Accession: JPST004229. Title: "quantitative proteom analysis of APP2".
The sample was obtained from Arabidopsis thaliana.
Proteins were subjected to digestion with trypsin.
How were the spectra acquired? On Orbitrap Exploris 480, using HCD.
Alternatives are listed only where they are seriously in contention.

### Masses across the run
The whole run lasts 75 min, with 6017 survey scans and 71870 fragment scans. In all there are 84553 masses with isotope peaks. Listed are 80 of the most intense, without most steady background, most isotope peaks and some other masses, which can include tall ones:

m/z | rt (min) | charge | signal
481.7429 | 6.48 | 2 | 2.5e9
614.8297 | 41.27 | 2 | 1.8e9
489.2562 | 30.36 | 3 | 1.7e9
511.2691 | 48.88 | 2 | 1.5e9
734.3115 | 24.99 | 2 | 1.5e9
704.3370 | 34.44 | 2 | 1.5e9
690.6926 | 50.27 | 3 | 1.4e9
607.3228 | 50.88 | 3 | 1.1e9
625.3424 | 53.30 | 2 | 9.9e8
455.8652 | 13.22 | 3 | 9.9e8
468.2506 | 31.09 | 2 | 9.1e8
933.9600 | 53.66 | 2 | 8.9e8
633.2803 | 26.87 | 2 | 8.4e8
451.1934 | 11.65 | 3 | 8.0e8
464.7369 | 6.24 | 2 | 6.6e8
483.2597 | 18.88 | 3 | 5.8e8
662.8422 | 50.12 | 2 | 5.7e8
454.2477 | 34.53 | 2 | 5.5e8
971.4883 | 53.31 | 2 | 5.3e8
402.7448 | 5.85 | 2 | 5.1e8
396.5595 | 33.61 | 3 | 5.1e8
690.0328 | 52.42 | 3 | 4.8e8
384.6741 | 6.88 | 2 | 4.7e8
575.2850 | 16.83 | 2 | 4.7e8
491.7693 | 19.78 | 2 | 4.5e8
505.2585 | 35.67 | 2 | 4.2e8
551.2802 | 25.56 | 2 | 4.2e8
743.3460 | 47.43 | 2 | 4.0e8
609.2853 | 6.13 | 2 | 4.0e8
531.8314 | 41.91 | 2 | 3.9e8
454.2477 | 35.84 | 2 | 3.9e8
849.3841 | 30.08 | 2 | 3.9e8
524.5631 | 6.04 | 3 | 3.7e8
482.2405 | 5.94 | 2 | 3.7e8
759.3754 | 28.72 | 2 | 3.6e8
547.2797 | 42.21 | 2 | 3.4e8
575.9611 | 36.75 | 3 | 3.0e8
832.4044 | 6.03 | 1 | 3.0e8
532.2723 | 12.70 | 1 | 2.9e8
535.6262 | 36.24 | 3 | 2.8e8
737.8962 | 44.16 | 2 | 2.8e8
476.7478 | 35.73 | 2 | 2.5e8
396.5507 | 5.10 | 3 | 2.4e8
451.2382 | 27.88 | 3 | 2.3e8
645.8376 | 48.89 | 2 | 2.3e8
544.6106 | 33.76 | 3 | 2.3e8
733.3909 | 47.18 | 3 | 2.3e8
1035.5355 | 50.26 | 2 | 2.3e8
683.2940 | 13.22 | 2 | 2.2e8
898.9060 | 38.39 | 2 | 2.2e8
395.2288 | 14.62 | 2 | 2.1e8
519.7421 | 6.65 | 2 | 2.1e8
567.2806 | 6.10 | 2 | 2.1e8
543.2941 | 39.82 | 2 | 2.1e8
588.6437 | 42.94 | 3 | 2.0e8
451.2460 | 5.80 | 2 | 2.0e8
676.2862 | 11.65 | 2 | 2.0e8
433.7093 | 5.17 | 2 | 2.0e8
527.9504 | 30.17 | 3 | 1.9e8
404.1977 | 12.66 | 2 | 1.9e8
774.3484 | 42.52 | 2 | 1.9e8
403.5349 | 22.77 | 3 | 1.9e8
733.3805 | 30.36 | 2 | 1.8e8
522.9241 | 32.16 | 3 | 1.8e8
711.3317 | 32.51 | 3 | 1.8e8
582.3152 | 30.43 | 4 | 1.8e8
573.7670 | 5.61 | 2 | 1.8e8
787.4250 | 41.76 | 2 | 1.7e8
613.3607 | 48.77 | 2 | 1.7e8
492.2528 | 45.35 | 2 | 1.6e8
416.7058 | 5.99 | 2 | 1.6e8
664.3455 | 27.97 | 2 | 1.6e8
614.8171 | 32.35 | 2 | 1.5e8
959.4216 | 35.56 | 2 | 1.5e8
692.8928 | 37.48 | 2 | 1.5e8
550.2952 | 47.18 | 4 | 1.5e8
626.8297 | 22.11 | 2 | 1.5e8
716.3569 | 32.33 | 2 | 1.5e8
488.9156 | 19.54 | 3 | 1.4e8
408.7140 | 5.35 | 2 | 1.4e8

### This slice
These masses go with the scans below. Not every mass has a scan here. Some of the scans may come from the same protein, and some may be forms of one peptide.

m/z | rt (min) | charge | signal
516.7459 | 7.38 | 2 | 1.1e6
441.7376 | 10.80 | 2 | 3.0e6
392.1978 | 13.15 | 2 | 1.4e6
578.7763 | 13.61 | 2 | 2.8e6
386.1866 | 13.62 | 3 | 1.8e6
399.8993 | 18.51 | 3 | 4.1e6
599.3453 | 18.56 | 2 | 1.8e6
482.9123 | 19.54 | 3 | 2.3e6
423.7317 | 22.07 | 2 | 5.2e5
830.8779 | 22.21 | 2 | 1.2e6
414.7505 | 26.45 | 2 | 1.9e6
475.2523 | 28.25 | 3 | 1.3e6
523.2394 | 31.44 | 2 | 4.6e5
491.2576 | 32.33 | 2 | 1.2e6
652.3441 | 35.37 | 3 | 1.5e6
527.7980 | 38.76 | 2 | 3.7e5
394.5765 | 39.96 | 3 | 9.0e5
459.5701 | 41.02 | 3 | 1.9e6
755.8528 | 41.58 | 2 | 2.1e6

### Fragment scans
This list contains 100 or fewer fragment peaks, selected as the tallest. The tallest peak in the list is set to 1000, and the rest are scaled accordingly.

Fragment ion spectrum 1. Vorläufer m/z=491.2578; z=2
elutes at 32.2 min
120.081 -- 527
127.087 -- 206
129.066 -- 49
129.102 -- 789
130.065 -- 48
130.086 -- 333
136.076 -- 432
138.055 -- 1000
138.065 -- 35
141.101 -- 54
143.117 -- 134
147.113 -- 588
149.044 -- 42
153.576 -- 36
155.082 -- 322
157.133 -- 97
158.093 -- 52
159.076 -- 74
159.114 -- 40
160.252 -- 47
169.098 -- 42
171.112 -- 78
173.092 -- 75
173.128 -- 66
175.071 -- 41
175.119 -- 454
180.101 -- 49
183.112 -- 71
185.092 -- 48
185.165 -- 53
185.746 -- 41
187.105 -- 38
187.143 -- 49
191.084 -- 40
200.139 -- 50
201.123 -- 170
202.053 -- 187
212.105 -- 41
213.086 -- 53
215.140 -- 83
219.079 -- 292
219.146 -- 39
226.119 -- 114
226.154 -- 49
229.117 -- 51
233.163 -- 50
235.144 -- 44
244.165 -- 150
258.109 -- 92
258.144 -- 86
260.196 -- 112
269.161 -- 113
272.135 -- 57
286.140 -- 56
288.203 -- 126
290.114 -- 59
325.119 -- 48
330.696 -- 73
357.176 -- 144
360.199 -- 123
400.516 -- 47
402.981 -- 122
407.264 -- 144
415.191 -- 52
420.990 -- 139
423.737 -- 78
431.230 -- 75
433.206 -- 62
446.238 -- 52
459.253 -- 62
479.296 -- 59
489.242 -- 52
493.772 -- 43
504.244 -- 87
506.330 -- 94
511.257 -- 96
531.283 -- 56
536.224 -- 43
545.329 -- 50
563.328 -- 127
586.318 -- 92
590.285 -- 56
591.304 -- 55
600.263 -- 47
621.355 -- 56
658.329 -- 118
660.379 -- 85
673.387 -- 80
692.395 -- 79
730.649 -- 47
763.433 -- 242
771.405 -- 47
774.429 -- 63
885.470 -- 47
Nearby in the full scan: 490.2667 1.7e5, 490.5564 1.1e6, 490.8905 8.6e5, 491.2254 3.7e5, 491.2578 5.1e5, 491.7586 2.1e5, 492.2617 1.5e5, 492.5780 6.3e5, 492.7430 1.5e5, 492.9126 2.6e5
Peak assignments:
- 147.113: y1 +K
- 260.196: y2 +I
- 407.264: y3 +F
- 506.330: y4 +V
- 621.355: y5 +D
- 692.395: y6 +A
- 763.433: y7 +A
- 219.079: b2 +AM(+15.99)
- 290.114: b3 +A
- 129.102: y1-H2O
- 130.086: y1-NH3
- 155.082: b2-CH4SO
- 226.119: b3-CH4SO
- 771.405: b8-CH4SO
- 191.084: a2
- 459.253: parent-CH4SO 2+
- 258.109: internal-AAD
- 286.140: internal-ADV
- 357.176: internal-AADV
- 433.206: internal-ADVF
- 120.081: immonium F
Proposed peptides:
- AM(+15.99)AADVFIK - 0.99
Protein: Alpha-xylosidase 1 (XYL1, Q9S7Y7)

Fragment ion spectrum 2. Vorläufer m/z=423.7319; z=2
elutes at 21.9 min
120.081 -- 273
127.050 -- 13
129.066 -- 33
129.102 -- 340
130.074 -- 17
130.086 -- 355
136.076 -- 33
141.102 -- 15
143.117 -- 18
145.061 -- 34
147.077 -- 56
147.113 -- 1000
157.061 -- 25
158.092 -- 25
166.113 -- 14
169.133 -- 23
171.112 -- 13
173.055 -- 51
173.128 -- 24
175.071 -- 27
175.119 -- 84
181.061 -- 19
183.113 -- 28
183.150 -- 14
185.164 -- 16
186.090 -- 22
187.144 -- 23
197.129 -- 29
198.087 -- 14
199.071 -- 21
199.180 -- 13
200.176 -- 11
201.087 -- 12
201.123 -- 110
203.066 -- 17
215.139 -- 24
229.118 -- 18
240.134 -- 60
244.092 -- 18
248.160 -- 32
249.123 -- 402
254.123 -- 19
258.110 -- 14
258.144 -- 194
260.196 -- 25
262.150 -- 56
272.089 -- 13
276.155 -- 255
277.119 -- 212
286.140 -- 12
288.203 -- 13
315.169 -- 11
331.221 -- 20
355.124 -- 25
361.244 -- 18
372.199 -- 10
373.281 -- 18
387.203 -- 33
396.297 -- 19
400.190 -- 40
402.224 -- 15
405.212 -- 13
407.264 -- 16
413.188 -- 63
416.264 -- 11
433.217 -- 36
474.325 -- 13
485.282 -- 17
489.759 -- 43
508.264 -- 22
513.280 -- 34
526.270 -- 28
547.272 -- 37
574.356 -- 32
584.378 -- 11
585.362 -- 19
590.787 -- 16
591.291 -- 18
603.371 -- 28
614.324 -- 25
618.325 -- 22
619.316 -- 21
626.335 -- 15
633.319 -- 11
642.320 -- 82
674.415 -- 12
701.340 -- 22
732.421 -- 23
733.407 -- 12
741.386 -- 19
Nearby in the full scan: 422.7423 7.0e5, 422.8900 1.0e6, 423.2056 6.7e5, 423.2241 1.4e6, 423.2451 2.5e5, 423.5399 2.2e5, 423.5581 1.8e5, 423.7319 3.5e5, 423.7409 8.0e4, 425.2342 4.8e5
Peak assignments:
- 147.113: y1 +K
- 248.160: y2 +T
- 361.244: y3 +L
- 474.325: y4 +I
- 603.371: y5 +E
- 173.055: b2 +DG
- 244.092: b3 +A
- 129.102: y1-H2O
- 130.086: y1-NH3
- 585.362: y5-H2O
- 355.124: b4-H2O
- 145.061: a2
- 258.110: internal-GAE
Proposed peptides:
- DGAEILTK - 0.99
Protein: Methionine aminopeptidase 1D, chloroplastic/mitochondrial (MAP1D, Q9FV50)

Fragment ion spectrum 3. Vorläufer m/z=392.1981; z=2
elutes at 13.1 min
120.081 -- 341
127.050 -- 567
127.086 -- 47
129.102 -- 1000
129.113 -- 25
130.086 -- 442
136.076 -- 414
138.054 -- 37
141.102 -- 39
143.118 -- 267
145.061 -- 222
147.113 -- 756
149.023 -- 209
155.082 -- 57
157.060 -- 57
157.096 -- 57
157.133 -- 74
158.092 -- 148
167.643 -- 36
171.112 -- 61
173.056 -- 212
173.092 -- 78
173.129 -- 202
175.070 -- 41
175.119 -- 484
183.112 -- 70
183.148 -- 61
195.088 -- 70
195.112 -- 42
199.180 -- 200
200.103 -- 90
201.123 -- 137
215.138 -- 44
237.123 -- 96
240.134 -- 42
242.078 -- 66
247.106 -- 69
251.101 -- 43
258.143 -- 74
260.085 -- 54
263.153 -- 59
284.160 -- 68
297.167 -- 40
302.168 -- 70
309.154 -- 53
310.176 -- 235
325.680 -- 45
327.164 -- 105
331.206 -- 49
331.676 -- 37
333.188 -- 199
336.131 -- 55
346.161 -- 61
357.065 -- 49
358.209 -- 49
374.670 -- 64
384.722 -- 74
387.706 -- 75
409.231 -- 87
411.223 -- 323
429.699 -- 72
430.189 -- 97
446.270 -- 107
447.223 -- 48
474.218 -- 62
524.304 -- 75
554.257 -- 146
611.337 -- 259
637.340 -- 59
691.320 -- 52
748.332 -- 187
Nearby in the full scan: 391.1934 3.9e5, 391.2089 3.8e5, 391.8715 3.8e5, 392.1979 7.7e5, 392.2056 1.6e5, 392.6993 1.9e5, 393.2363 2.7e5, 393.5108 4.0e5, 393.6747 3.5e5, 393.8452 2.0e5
Peak assignments:
- 147.113: y1 +K
- 310.176: y2 +Y
- 411.223: y3 +T
- 524.304: y4 +L
- 611.337: y5 +S
- 173.056: b2 +GD
- 260.085: b3 +S
- 474.218: b5 +LT
- 129.102: y1-H2O
- 130.086: y1-NH3
- 297.167: y5-H2O 2+
- 242.078: b3-H2O
- 145.061: a2
- 284.160: internal-SLT-H2O
- 302.168: internal-SLT
- 136.076: immonium Y
Proposed peptides:
- GDSLTYK - 0.99
Protein: Alpha-xylosidase 1 (XYL1, Q9S7Y7) (or a close relative)

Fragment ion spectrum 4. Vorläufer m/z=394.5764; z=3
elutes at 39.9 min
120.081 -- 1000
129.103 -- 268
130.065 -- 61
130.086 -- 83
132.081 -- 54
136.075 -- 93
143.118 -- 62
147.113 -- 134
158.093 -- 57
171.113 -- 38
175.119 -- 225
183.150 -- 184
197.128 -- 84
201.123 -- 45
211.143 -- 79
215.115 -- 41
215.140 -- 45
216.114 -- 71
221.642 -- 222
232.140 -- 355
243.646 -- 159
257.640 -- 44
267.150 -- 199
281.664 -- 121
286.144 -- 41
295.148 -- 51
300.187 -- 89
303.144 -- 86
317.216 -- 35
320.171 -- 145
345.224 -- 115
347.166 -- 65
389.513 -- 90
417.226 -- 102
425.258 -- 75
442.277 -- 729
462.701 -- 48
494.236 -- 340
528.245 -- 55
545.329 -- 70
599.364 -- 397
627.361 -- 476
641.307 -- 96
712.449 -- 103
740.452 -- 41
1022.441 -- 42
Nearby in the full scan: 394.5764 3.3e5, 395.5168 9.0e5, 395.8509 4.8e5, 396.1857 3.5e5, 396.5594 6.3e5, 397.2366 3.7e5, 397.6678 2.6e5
Peak assignments:
- 175.119: y1 +R
- 232.140: y2 +G
- 345.224: y3 +I
- 442.277: y4 +P
- 221.642: y4 2+
- 320.171: b2 +YR
- 417.226: b3 +P
- 257.640: b4 2+ +P
- 627.361: b5 +I
- 740.452: b6 +I
- 158.093: y1-NH3
- 215.115: y2-NH3
- 303.144: b2-NH3
- 599.364: a5
- 712.449: a6
- 136.075: immonium Y
Proposed peptides:
- YRPPIIPIGR - 0.99
Protein: Mitogen-activated protein kinase 3 (MPK3, Q39023)

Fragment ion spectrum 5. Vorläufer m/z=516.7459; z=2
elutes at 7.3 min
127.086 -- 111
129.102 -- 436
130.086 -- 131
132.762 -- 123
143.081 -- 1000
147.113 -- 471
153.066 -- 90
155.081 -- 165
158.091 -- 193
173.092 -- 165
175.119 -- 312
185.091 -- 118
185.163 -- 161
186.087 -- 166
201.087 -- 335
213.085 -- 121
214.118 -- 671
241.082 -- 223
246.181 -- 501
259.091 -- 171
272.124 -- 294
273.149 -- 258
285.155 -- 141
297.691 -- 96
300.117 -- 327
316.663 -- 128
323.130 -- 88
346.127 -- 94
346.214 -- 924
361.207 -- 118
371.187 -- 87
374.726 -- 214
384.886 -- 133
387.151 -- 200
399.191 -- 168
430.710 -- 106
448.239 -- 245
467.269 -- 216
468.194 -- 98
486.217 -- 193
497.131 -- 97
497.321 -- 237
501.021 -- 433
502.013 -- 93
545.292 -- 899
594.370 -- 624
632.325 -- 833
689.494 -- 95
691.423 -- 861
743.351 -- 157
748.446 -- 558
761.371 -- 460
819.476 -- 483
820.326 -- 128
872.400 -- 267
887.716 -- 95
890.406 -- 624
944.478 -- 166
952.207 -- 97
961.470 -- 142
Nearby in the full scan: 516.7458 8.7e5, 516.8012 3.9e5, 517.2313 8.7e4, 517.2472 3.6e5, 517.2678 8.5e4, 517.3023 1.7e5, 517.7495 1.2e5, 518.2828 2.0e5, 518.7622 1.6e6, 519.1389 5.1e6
Peak assignments:
- 147.113: y1 +K
- 246.181: y2 +V
- 361.207: y3 +D
- 448.239: y4 +S
- 545.292: y5 +P
- 273.149: y5 2+
- 632.325: y6 +S
- 316.663: y6 2+
- 761.371: y7 +E
- 890.406: y8 +E
- 143.081: b2 +AA
- 272.124: b3 +E
- 129.102: y1-H2O
- 130.086: y1-NH3
- 743.351: y7-H2O
- 872.400: y8-H2O
- 300.117: internal-PSD
- 387.151: internal-SPSD
Proposed peptides:
- AAEESPSDVK - 0.99
Protein: Protein FATTY ACID EXPORT 3, chloroplastic (FAX3, Q9ZVH7)
Likely also present: VNAGPPPPKR, 2+, precursor 516.80. Ions: y1 175.119, b2 214.118, b3 285.155, y4 497.321, y5 594.370, y6 691.423, y7 748.446

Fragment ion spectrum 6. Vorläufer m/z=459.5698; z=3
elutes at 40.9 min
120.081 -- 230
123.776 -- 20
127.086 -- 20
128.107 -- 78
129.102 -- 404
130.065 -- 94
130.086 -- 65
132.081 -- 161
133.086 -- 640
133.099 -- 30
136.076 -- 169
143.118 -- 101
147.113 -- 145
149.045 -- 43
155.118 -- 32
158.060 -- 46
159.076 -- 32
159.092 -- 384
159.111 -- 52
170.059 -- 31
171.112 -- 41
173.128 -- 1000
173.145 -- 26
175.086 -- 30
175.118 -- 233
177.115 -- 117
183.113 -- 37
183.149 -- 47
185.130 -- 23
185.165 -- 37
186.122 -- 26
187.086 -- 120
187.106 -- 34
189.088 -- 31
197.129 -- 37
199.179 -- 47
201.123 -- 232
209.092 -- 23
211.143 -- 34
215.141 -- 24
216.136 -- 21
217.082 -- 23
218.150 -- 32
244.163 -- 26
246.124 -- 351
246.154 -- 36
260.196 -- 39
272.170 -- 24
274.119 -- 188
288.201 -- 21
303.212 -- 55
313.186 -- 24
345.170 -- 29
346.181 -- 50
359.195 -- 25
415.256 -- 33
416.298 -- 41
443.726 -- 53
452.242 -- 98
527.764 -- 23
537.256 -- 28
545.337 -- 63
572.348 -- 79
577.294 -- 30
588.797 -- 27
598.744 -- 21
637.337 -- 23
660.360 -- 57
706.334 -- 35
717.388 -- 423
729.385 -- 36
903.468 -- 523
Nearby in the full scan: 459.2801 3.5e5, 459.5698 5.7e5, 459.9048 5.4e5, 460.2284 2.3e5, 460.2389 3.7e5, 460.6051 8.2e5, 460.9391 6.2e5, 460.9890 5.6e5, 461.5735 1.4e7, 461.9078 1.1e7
Peak assignments:
- 175.118: y1 +R
- 303.212: y2 +K
- 416.298: y3 +I
- 545.337: y4 +E
- 660.360: y5 +D
- 717.388: y6 +G
- 359.195: y6 2+
- 903.468: y7 +W
- 452.242: y7 2+
- 588.797: y9 2+ +SW
- 201.123: b2 +TV
- 443.726: y7-NH3 2+
- 183.113: b2-H2O
- 173.128: a2
- 159.111: internal-VS-CO
- 187.106: internal-VS
- 246.124: internal-SW-CO
- 274.119: internal-SW
- 159.092: immonium W
Proposed peptides:
- TVSWWGDEIKR - 0.99
Protein: Alpha-xylosidase 1 (XYL1, Q9S7Y7)

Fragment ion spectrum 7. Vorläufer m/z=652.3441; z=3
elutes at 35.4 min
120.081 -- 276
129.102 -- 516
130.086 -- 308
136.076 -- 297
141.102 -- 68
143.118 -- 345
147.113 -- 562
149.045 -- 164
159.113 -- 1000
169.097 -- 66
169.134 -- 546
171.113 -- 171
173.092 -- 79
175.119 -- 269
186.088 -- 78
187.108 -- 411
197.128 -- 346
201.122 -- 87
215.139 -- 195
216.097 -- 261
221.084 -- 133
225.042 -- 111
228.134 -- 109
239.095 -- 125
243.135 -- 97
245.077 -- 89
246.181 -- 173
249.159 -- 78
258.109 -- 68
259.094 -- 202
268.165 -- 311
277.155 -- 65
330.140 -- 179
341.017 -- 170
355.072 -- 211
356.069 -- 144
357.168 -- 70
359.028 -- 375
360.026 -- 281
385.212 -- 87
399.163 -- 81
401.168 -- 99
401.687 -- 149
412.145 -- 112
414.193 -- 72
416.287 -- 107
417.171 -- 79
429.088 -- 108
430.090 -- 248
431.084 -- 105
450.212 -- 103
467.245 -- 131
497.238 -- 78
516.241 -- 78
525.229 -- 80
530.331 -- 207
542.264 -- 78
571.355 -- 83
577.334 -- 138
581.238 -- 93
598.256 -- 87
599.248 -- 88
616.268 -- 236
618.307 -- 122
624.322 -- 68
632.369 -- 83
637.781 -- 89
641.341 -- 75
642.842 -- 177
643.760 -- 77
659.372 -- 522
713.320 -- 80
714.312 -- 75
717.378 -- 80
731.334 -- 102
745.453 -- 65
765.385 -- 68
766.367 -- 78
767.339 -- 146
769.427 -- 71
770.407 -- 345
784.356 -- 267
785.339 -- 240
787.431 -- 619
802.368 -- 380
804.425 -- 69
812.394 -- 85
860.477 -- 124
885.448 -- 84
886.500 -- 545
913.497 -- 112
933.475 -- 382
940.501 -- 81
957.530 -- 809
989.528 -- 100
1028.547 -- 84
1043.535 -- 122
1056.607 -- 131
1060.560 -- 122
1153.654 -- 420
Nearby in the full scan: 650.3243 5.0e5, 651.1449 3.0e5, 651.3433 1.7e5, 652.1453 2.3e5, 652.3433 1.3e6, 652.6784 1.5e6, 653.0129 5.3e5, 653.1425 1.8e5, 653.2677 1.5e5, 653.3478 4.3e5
Peak assignments: none
Proposed peptides: unknown

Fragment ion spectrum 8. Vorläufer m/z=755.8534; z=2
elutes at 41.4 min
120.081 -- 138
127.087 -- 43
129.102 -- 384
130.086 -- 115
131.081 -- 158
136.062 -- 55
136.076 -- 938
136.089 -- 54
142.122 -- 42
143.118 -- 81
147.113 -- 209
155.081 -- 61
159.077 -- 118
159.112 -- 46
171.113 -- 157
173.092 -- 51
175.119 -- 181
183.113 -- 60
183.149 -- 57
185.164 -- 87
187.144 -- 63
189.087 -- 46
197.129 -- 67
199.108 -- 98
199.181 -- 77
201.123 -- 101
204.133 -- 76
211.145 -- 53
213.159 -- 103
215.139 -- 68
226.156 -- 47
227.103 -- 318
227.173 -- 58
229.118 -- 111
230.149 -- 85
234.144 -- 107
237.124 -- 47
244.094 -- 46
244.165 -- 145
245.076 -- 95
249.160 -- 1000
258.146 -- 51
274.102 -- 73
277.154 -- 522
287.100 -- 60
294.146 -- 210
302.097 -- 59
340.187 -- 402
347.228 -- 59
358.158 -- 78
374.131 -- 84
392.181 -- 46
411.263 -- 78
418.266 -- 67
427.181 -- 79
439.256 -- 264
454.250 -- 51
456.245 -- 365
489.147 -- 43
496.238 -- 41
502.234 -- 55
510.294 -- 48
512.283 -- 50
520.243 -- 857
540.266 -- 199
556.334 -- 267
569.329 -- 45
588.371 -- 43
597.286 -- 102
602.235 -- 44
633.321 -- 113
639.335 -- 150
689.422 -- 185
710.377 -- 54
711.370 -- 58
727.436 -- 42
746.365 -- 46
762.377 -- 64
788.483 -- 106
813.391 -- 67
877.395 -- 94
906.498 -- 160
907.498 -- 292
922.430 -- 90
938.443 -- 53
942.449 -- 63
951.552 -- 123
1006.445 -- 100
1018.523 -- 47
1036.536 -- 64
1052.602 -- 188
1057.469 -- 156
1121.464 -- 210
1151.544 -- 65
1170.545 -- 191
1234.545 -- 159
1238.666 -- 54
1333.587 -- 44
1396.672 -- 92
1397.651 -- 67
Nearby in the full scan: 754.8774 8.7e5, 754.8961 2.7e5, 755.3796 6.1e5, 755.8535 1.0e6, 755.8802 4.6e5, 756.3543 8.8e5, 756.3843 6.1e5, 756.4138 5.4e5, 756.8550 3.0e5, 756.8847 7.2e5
Peak assignments:
- 147.113: y1 +K
- 294.146: y2 +M(+15.99)
- 520.243: y4 +PE
- 633.321: y5 +L
- 762.377: y6 +E
- 877.395: y7 +D
- 1006.445: y8 +E
- 1121.464: y9 +D
- 1234.545: y10 +L
- 277.154: b2 +LY
- 129.102: y1-H2O
- 130.086: y1-NH3
- 230.149: y2-CH4SO
- 456.245: y4-CH4SO
- 502.234: y4-H2O
- 569.329: y5-CH4SO
- 1057.469: y9-CH4SO
- 1170.545: y10-CH4SO
- 249.160: a2
- 340.187: internal-ELP
- 358.158: internal-LDE
- 392.181: internal-YLD
- 489.147: internal-DEDE
- 136.076: immonium Y
Proposed peptides:
- LYLDEDELPEM(+15.99)K - 0.99
Protein: Alpha-xylosidase 1 (XYL1, Q9S7Y7)
Likely also present: SADGETYVTGLAISK, 2+, precursor 756.38. Ions: b2 159.077, y2 234.144, b3 274.102, y3 347.228, y4 418.266, y6 588.371, y7 689.422, y8 788.483, y9 951.552, y10 1052.602, y12 1238.666

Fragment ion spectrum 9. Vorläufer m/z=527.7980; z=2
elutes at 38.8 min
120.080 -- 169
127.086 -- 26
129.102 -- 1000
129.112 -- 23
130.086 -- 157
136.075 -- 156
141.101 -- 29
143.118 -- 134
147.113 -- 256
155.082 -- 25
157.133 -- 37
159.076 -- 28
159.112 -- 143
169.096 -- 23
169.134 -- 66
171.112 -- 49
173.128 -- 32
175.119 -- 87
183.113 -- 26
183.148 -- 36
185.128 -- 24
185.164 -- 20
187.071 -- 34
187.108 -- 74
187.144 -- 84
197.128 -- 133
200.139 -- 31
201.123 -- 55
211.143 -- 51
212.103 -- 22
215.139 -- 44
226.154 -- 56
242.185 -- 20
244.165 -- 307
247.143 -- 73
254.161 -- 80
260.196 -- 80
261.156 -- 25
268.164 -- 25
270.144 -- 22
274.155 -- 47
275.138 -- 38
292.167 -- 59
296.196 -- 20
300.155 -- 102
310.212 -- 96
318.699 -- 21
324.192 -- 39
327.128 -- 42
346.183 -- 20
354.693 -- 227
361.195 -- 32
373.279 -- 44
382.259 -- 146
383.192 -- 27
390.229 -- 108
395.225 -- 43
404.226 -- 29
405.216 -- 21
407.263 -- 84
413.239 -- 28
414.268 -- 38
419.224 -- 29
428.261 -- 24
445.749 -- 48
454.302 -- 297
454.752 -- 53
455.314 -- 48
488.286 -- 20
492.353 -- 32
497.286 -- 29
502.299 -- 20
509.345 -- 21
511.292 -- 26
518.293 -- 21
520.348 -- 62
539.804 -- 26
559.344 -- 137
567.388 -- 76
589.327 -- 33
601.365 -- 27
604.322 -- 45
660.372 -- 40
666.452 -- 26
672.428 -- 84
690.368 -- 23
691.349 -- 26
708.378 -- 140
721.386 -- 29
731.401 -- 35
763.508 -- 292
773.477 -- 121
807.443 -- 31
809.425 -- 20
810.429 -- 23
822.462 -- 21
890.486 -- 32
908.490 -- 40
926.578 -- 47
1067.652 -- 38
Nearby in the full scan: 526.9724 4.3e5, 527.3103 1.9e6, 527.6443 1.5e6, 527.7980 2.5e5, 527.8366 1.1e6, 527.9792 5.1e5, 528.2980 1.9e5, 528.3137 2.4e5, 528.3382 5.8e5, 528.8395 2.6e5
Peak assignments:
- 147.113: y1 +K
- 261.156: y2 +N
- 419.224: y4 +AS
- 518.293: y5 +V
- 589.327: y6 +A
- 660.372: y7 +A
- 731.401: y8 +A
- 324.192: b3 +(-17.03)-QVI
- 395.225: b4 +A
- 908.490: b10
- 129.102: y1-H2O
- 130.086: y1-NH3
- 890.486: b10-H2O
- 183.113: a2
- 296.196: a3
Proposed peptides:
- (-17.03)-QVIAAAVASNK - 0.90
Protein: OVARIAN TUMOR DOMAIN-containing deubiquitinating enzyme 2 (OTU2, Q9LPT6)
Likely also present: RPKPGGDVTIGELLK, 3+, precursor 527.31. Ions: b2 254.161, y2 260.196, y3 373.279, b3 382.259, y5 559.344, y6 672.428, b7 708.378, y7 773.477, b8 807.443

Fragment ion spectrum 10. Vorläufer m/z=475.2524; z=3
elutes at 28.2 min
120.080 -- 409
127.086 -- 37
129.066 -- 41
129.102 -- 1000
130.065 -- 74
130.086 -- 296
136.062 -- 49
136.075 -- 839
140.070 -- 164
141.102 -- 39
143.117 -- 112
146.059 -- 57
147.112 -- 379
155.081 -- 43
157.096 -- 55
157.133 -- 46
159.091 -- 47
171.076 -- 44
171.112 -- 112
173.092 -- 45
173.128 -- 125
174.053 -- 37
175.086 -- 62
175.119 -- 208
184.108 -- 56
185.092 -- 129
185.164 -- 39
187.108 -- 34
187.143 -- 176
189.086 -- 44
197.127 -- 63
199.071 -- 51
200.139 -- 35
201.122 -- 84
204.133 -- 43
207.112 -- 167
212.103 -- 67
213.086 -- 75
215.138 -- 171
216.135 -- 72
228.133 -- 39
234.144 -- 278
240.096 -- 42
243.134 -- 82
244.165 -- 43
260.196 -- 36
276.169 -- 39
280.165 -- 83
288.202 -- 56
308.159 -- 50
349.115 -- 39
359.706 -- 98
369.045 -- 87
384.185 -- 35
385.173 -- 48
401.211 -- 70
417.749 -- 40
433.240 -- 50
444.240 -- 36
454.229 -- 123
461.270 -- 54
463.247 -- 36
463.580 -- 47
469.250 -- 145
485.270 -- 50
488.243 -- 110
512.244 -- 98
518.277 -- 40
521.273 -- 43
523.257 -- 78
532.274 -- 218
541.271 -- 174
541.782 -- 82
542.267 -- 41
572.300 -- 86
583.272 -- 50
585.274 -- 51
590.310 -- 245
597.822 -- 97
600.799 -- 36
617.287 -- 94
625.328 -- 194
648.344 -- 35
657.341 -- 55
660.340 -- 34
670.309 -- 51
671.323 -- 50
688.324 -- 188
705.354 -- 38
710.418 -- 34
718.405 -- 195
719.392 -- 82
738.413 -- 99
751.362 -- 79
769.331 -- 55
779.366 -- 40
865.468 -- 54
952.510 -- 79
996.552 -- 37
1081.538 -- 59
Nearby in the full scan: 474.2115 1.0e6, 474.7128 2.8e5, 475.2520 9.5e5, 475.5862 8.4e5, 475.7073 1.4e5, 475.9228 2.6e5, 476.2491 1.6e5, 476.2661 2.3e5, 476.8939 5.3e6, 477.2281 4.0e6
Peak assignments:
- 147.112: y1 +K
- 234.144: y2 +S
- 461.270: y4 +QV
- 590.310: y5 +E
- 718.405: y6 +K
- 359.706: y6 2+
- 865.468: y7 +F
- 433.240: y7 2+
- 952.510: y8 +S
- 1081.538: y9 +E
- 541.271: y9 2+
- 597.822: y10 2+ +L
- 648.344: y11 2+ +T
- 129.102: y1-H2O
- 130.086: y1-NH3
- 216.135: y2-H2O
- 444.240: y4-NH3
- 572.300: y5-H2O
- 532.274: y9-H2O 2+
- 212.103: b2-H2O
- 213.086: b2-NH3
- 454.229: b4-H2O
- 688.324: b6-H2O
- 469.250: parent-H2O 3+
- 485.270: internal-KEQV
- 120.080: immonium F
Proposed peptides:
- QTLESFKEQVSK - 0.99
Protein: Protein FATTY ACID EXPORT 3, chloroplastic (FAX3, Q9ZVH7)

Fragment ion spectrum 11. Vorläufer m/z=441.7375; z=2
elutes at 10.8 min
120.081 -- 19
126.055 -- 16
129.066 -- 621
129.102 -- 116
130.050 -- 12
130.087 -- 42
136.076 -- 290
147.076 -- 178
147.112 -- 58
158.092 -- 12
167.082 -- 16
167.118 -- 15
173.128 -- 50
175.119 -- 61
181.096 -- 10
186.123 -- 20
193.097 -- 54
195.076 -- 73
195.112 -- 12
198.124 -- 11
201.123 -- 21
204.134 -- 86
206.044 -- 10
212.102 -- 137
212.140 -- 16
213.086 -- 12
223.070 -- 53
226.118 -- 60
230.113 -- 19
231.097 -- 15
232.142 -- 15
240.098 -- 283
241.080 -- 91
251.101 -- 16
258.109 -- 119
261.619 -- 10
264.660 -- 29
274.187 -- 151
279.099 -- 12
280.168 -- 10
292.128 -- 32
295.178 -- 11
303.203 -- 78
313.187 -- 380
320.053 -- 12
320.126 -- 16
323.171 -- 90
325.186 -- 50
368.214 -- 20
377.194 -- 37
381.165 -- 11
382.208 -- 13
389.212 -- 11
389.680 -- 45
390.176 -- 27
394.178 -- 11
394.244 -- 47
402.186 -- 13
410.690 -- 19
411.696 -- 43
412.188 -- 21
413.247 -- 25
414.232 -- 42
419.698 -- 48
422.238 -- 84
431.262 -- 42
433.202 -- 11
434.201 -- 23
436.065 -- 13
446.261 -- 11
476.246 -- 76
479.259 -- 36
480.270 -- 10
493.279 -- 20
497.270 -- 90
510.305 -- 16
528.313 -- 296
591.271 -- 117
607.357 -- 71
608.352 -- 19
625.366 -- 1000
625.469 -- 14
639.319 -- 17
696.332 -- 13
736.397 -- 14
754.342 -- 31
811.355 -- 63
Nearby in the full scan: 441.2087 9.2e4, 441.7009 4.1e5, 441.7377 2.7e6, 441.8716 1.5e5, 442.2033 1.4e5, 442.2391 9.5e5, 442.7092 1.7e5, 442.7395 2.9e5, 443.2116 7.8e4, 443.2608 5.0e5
Peak assignments:
- 147.112: y1 +K
- 204.134: y2 +G
- 303.203: y3 +V
- 431.262: y4 +Q
- 528.313: y5 +P
- 264.660: y5 2+
- 625.366: y6 +P
- 313.187: y6 2+
- 258.109: b2 +EQ
- 129.102: y1-H2O
- 130.087: y1-NH3
- 186.123: y2-H2O
- 413.247: y4-H2O
- 414.232: y4-NH3
- 736.397: y7-NH3
- 240.098: b2-H2O
- 241.080: b2-NH3
- 434.201: b4-H2O
- 230.113: a2
- 167.118: internal-PP-CO
- 195.112: internal-PP
- 198.124: internal-QP-CO
- 226.118: internal-QP
- 323.171: internal-QPP
- 325.186: internal-PQV
- 382.208: internal-PQVG
- 422.238: internal-PPQV
- 479.259: internal-PPQVG
Proposed peptides:
- EQPPQVGK - 0.99
Protein: Alpha-xylosidase 1 (XYL1, Q9S7Y7)

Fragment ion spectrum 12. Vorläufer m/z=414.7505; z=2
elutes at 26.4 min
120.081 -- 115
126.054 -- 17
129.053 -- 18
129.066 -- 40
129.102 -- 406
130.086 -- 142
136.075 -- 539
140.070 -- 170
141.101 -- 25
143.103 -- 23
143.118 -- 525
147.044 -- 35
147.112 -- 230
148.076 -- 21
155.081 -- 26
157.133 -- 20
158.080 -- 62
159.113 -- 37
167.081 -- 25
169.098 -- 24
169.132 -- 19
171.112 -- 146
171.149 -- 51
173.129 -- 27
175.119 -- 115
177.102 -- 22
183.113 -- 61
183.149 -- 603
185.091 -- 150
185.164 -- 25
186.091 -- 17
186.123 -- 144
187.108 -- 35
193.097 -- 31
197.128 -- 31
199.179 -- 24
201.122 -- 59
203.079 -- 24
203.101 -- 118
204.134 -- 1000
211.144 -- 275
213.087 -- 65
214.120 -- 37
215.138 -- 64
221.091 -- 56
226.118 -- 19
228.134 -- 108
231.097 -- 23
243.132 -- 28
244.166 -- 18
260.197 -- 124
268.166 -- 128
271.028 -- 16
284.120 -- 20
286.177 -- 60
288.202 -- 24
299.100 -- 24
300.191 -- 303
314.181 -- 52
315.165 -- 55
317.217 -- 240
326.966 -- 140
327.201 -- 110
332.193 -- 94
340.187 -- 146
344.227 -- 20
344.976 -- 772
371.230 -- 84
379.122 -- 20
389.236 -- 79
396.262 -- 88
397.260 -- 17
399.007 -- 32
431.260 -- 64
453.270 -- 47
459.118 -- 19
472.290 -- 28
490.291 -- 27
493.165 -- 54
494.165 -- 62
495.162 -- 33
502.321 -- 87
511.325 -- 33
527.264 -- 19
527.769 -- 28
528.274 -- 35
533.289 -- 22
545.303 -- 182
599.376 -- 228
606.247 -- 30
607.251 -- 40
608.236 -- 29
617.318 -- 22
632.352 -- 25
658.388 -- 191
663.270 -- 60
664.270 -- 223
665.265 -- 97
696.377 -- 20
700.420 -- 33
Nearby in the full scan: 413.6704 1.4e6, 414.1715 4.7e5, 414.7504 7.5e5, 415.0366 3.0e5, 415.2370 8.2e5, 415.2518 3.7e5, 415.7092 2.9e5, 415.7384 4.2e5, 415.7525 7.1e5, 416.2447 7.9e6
Peak assignments:
- 147.112: y1 +K
- 204.134: y2 +G
- 332.193: y3 +Q
- 431.260: y4 +V
- 545.303: y5 +N
- 658.388: y6 +L
- 171.112: b2 +GL
- 129.102: y1-H2O
- 130.086: y1-NH3
- 186.123: y2-H2O
- 187.108: y2-NH3
- 314.181: y3-H2O
- 315.165: y3-NH3
- 528.274: y5-NH3
- 143.118: a2
- 327.201: internal-LNV
Proposed peptides:
- GLLNVQGK - 0.99
Protein: Alpha-xylosidase 1 (XYL1, Q9S7Y7)

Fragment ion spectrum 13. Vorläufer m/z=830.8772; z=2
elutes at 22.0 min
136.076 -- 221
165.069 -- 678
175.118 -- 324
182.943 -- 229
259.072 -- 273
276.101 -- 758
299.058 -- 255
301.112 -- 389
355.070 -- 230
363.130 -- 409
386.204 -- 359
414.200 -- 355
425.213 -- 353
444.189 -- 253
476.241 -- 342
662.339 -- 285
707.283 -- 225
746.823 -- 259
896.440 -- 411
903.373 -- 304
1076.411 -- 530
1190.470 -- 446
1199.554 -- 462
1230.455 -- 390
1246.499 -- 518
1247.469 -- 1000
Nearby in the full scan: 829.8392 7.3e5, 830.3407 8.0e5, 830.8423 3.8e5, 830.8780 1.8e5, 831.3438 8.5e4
Peak assignments:
- 476.241: y4
- 662.339: y6 +SV
- 896.440: y8 +AY
- 1199.554: y11 +SSE
- 276.101: b2 +M(+15.99)Q
- 363.130: b3 +S
- 259.072: b2-NH3
- 444.189: b4-H2O
- 136.076: immonium Y
Proposed peptides:
- M(+15.99)QSVSSEAYSVNSQK - 0.90
Protein: Protein FATTY ACID EXPORT 3, chloroplastic (FAX3, Q9ZVH7)

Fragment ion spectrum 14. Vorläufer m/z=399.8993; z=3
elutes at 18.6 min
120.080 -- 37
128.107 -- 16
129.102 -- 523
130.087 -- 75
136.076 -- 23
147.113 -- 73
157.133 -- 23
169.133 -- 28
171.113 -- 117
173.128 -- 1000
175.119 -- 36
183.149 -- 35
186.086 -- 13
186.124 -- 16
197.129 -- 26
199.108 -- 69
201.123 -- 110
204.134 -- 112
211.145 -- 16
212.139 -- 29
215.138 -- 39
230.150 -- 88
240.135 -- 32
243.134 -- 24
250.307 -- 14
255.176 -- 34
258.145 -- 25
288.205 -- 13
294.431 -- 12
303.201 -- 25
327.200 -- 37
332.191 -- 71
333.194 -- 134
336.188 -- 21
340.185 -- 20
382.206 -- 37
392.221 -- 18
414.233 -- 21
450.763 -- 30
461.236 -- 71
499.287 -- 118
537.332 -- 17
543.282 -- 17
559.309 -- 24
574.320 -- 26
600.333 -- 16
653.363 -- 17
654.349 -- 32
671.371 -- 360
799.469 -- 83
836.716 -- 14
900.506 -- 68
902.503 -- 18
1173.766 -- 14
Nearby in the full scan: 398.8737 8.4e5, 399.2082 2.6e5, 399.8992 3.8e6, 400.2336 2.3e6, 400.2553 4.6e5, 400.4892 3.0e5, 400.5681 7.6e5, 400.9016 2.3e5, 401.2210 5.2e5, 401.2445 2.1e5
Peak assignments:
- 147.113: y1 +K
- 332.191: y3 +GQ
- 461.236: y4 +E
- 574.320: y5 +I
- 671.371: y6 +P
- 336.188: y6 2+
- 799.469: y7 +K
- 900.506: y8 +T
- 450.763: y8 2+
- 499.287: y9 2+ +P
- 333.194: y9 3+
- 201.123: b2 +SL
- 129.102: y1-H2O
- 130.087: y1-NH3
- 258.145: y2-NH3
- 653.363: y6-H2O
- 654.349: y6-NH3
- 173.128: a2
- 171.113: internal-PT-CO
- 183.149: internal-LP-CO
- 186.086: internal-GQ
- 199.108: internal-PT
- 211.145: internal-LP
- 212.139: internal-TK-H2O
- 215.138: internal-IE-CO
- 230.150: internal-TK
- 243.134: internal-IE
- 327.200: internal-PTK
- 340.185: internal-PIE
Proposed peptides:
- SLPTKPIEGQK - 0.99
Protein: Phosphoglucomutase, chloroplastic (PGMP, Q9SCY0)

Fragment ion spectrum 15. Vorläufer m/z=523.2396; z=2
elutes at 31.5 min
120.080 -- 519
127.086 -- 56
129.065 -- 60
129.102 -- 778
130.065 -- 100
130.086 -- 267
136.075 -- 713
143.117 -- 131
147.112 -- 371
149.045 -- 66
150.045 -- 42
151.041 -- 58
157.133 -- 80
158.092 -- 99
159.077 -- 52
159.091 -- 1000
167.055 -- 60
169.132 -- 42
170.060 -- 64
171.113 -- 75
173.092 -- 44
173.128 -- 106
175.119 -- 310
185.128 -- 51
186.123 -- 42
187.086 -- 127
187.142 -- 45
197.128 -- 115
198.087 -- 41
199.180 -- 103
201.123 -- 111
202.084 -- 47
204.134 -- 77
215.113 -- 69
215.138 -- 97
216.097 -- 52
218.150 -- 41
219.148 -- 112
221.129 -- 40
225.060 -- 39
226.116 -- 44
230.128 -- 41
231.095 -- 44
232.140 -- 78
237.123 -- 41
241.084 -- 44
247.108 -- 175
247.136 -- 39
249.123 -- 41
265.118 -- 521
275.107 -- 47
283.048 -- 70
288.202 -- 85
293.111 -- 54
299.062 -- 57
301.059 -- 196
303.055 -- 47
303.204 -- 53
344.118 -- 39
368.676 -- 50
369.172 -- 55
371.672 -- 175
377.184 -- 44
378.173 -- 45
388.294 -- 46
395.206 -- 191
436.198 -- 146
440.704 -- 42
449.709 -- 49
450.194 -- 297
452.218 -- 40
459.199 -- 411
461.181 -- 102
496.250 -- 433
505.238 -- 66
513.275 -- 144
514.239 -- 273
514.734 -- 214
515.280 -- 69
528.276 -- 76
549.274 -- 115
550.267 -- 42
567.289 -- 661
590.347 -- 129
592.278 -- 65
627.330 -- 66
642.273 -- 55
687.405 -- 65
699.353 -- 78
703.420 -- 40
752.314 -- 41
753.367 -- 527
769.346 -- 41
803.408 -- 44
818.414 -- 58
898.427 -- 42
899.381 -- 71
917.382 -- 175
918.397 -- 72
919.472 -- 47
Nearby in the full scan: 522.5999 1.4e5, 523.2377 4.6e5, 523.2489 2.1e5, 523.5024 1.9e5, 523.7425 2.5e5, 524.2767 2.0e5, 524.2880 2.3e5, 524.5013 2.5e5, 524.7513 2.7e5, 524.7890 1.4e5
Peak assignments:
- 175.119: y1 +R
- 232.140: y2 +G
- 395.206: y3 +Y
- 496.250: y4 +T
- 567.289: y5 +A
- 753.367: y6 +W
- 377.184: y6 2+
- 293.111: b2 +EY
- 158.092: y1-NH3
- 215.113: y2-NH3
- 378.173: y3-NH3
- 549.274: y5-H2O
- 550.267: y5-NH3
- 368.676: y6-NH3 2+
- 898.427: y7-H2O
- 449.709: y7-H2O 2+
- 275.107: b2-H2O
- 461.181: b3-H2O
- 265.118: a2
- 514.239: parent-H2O 2+
- 173.092: internal-AT
- 136.075: immonium Y
- 159.091: immonium W
Proposed peptides:
- EYWATYGR - 0.99
Protein: Phosphoglucomutase, chloroplastic (PGMP, Q9SCY0)

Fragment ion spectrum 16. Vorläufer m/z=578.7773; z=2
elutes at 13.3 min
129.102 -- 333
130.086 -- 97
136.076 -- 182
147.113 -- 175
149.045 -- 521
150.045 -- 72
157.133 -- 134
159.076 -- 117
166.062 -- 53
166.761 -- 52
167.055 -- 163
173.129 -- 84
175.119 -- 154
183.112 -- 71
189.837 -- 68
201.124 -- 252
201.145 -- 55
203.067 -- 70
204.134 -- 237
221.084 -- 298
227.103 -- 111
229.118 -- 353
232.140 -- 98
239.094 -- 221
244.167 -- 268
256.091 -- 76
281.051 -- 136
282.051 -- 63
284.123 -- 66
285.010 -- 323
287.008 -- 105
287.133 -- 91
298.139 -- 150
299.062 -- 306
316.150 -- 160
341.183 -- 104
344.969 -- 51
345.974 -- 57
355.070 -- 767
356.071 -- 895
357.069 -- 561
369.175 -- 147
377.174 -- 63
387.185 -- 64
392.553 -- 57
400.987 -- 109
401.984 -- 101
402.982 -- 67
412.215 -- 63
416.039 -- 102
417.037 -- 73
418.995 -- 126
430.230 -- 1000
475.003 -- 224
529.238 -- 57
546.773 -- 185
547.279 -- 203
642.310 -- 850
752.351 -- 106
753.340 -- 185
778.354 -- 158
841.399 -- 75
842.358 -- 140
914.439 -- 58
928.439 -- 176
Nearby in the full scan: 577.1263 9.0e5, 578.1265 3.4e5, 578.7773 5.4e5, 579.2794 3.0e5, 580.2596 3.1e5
Peak assignments:
- 147.113: y1 +K
- 204.134: y2 +G
- 430.230: y4 +PE
- 642.310: y6 +PD
- 841.399: y8 +AQ
- 928.439: y9 +S
- 229.118: b2 +LD
- 316.150: b3 +S
- 387.185: b4 +A
- 129.102: y1-H2O
- 130.086: y1-NH3
- 412.215: y4-H2O
- 752.351: y7-H2O
- 753.340: y7-NH3
- 377.174: y7-NH3 2+
- 298.139: b3-H2O
- 369.175: b4-H2O
- 201.124: a2
- 284.123: internal-PEG
- 287.133: internal-SAQ
Proposed peptides:
- LDSAQPDPEGK - 0.99
Protein: Putative L-ascorbate peroxidase 6 (APX6, Q8GY91)

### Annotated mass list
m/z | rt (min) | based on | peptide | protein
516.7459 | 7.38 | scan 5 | AAEESPSDVK | FAX3
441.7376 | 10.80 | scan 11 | EQPPQVGK | XYL1
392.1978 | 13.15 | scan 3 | GDSLTYK | XYL1 (or a close relative)
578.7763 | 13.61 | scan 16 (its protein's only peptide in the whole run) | LDSAQPDPEGK | APX6 (rests on one peptide)
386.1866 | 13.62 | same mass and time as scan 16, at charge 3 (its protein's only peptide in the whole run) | LDSAQPDPEGK | APX6 (rests on one peptide)
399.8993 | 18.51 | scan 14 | SLPTKPIEGQK | PGMP
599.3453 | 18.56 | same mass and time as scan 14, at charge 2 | SLPTKPIEGQK | PGMP
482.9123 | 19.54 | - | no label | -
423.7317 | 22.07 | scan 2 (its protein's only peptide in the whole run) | DGAEILTK | MAP1D (rests on one peptide)
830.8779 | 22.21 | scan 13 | M(+15.99)QSVSSEAYSVNSQK | FAX3
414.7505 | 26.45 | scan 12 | GLLNVQGK | XYL1
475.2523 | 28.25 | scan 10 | QTLESFKEQVSK | FAX3
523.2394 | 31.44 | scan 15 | EYWATYGR | PGMP
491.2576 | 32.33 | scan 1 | AM(+15.99)AADVFIK | XYL1
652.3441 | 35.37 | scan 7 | no label | -
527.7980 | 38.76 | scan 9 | (-17.03)-QVIAAAVASNK | OTU2
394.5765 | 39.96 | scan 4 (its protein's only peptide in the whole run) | YRPPIIPIGR | MPK3 (rests on one peptide)
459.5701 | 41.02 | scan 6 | TVSWWGDEIKR | XYL1
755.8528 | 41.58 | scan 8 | LYLDEDELPEM(+15.99)K | XYL1

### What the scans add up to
- Scans 1, 3, 6, 8, 11 and 12: 6 peptides of Alpha-xylosidase 1 (XYL1, Q9S7Y7). These scans cover residues 102-109, 249-255, 384-392, 417-427, 533-540 and 791-802 of its 915 residues. 1 of the peptides could also come from a close relative.
- Scans 5, 10 and 13: 3 peptides of Protein FATTY ACID EXPORT 3, chloroplastic (FAX3, Q9ZVH7). These scans cover residues 108-134 and 175-184 of its 335 residues.
- Scans 14 and 15: 2 peptides of Phosphoglucomutase, chloroplastic (PGMP, Q9SCY0). These scans cover residues 71-81 and 481-488 of its 623 residues.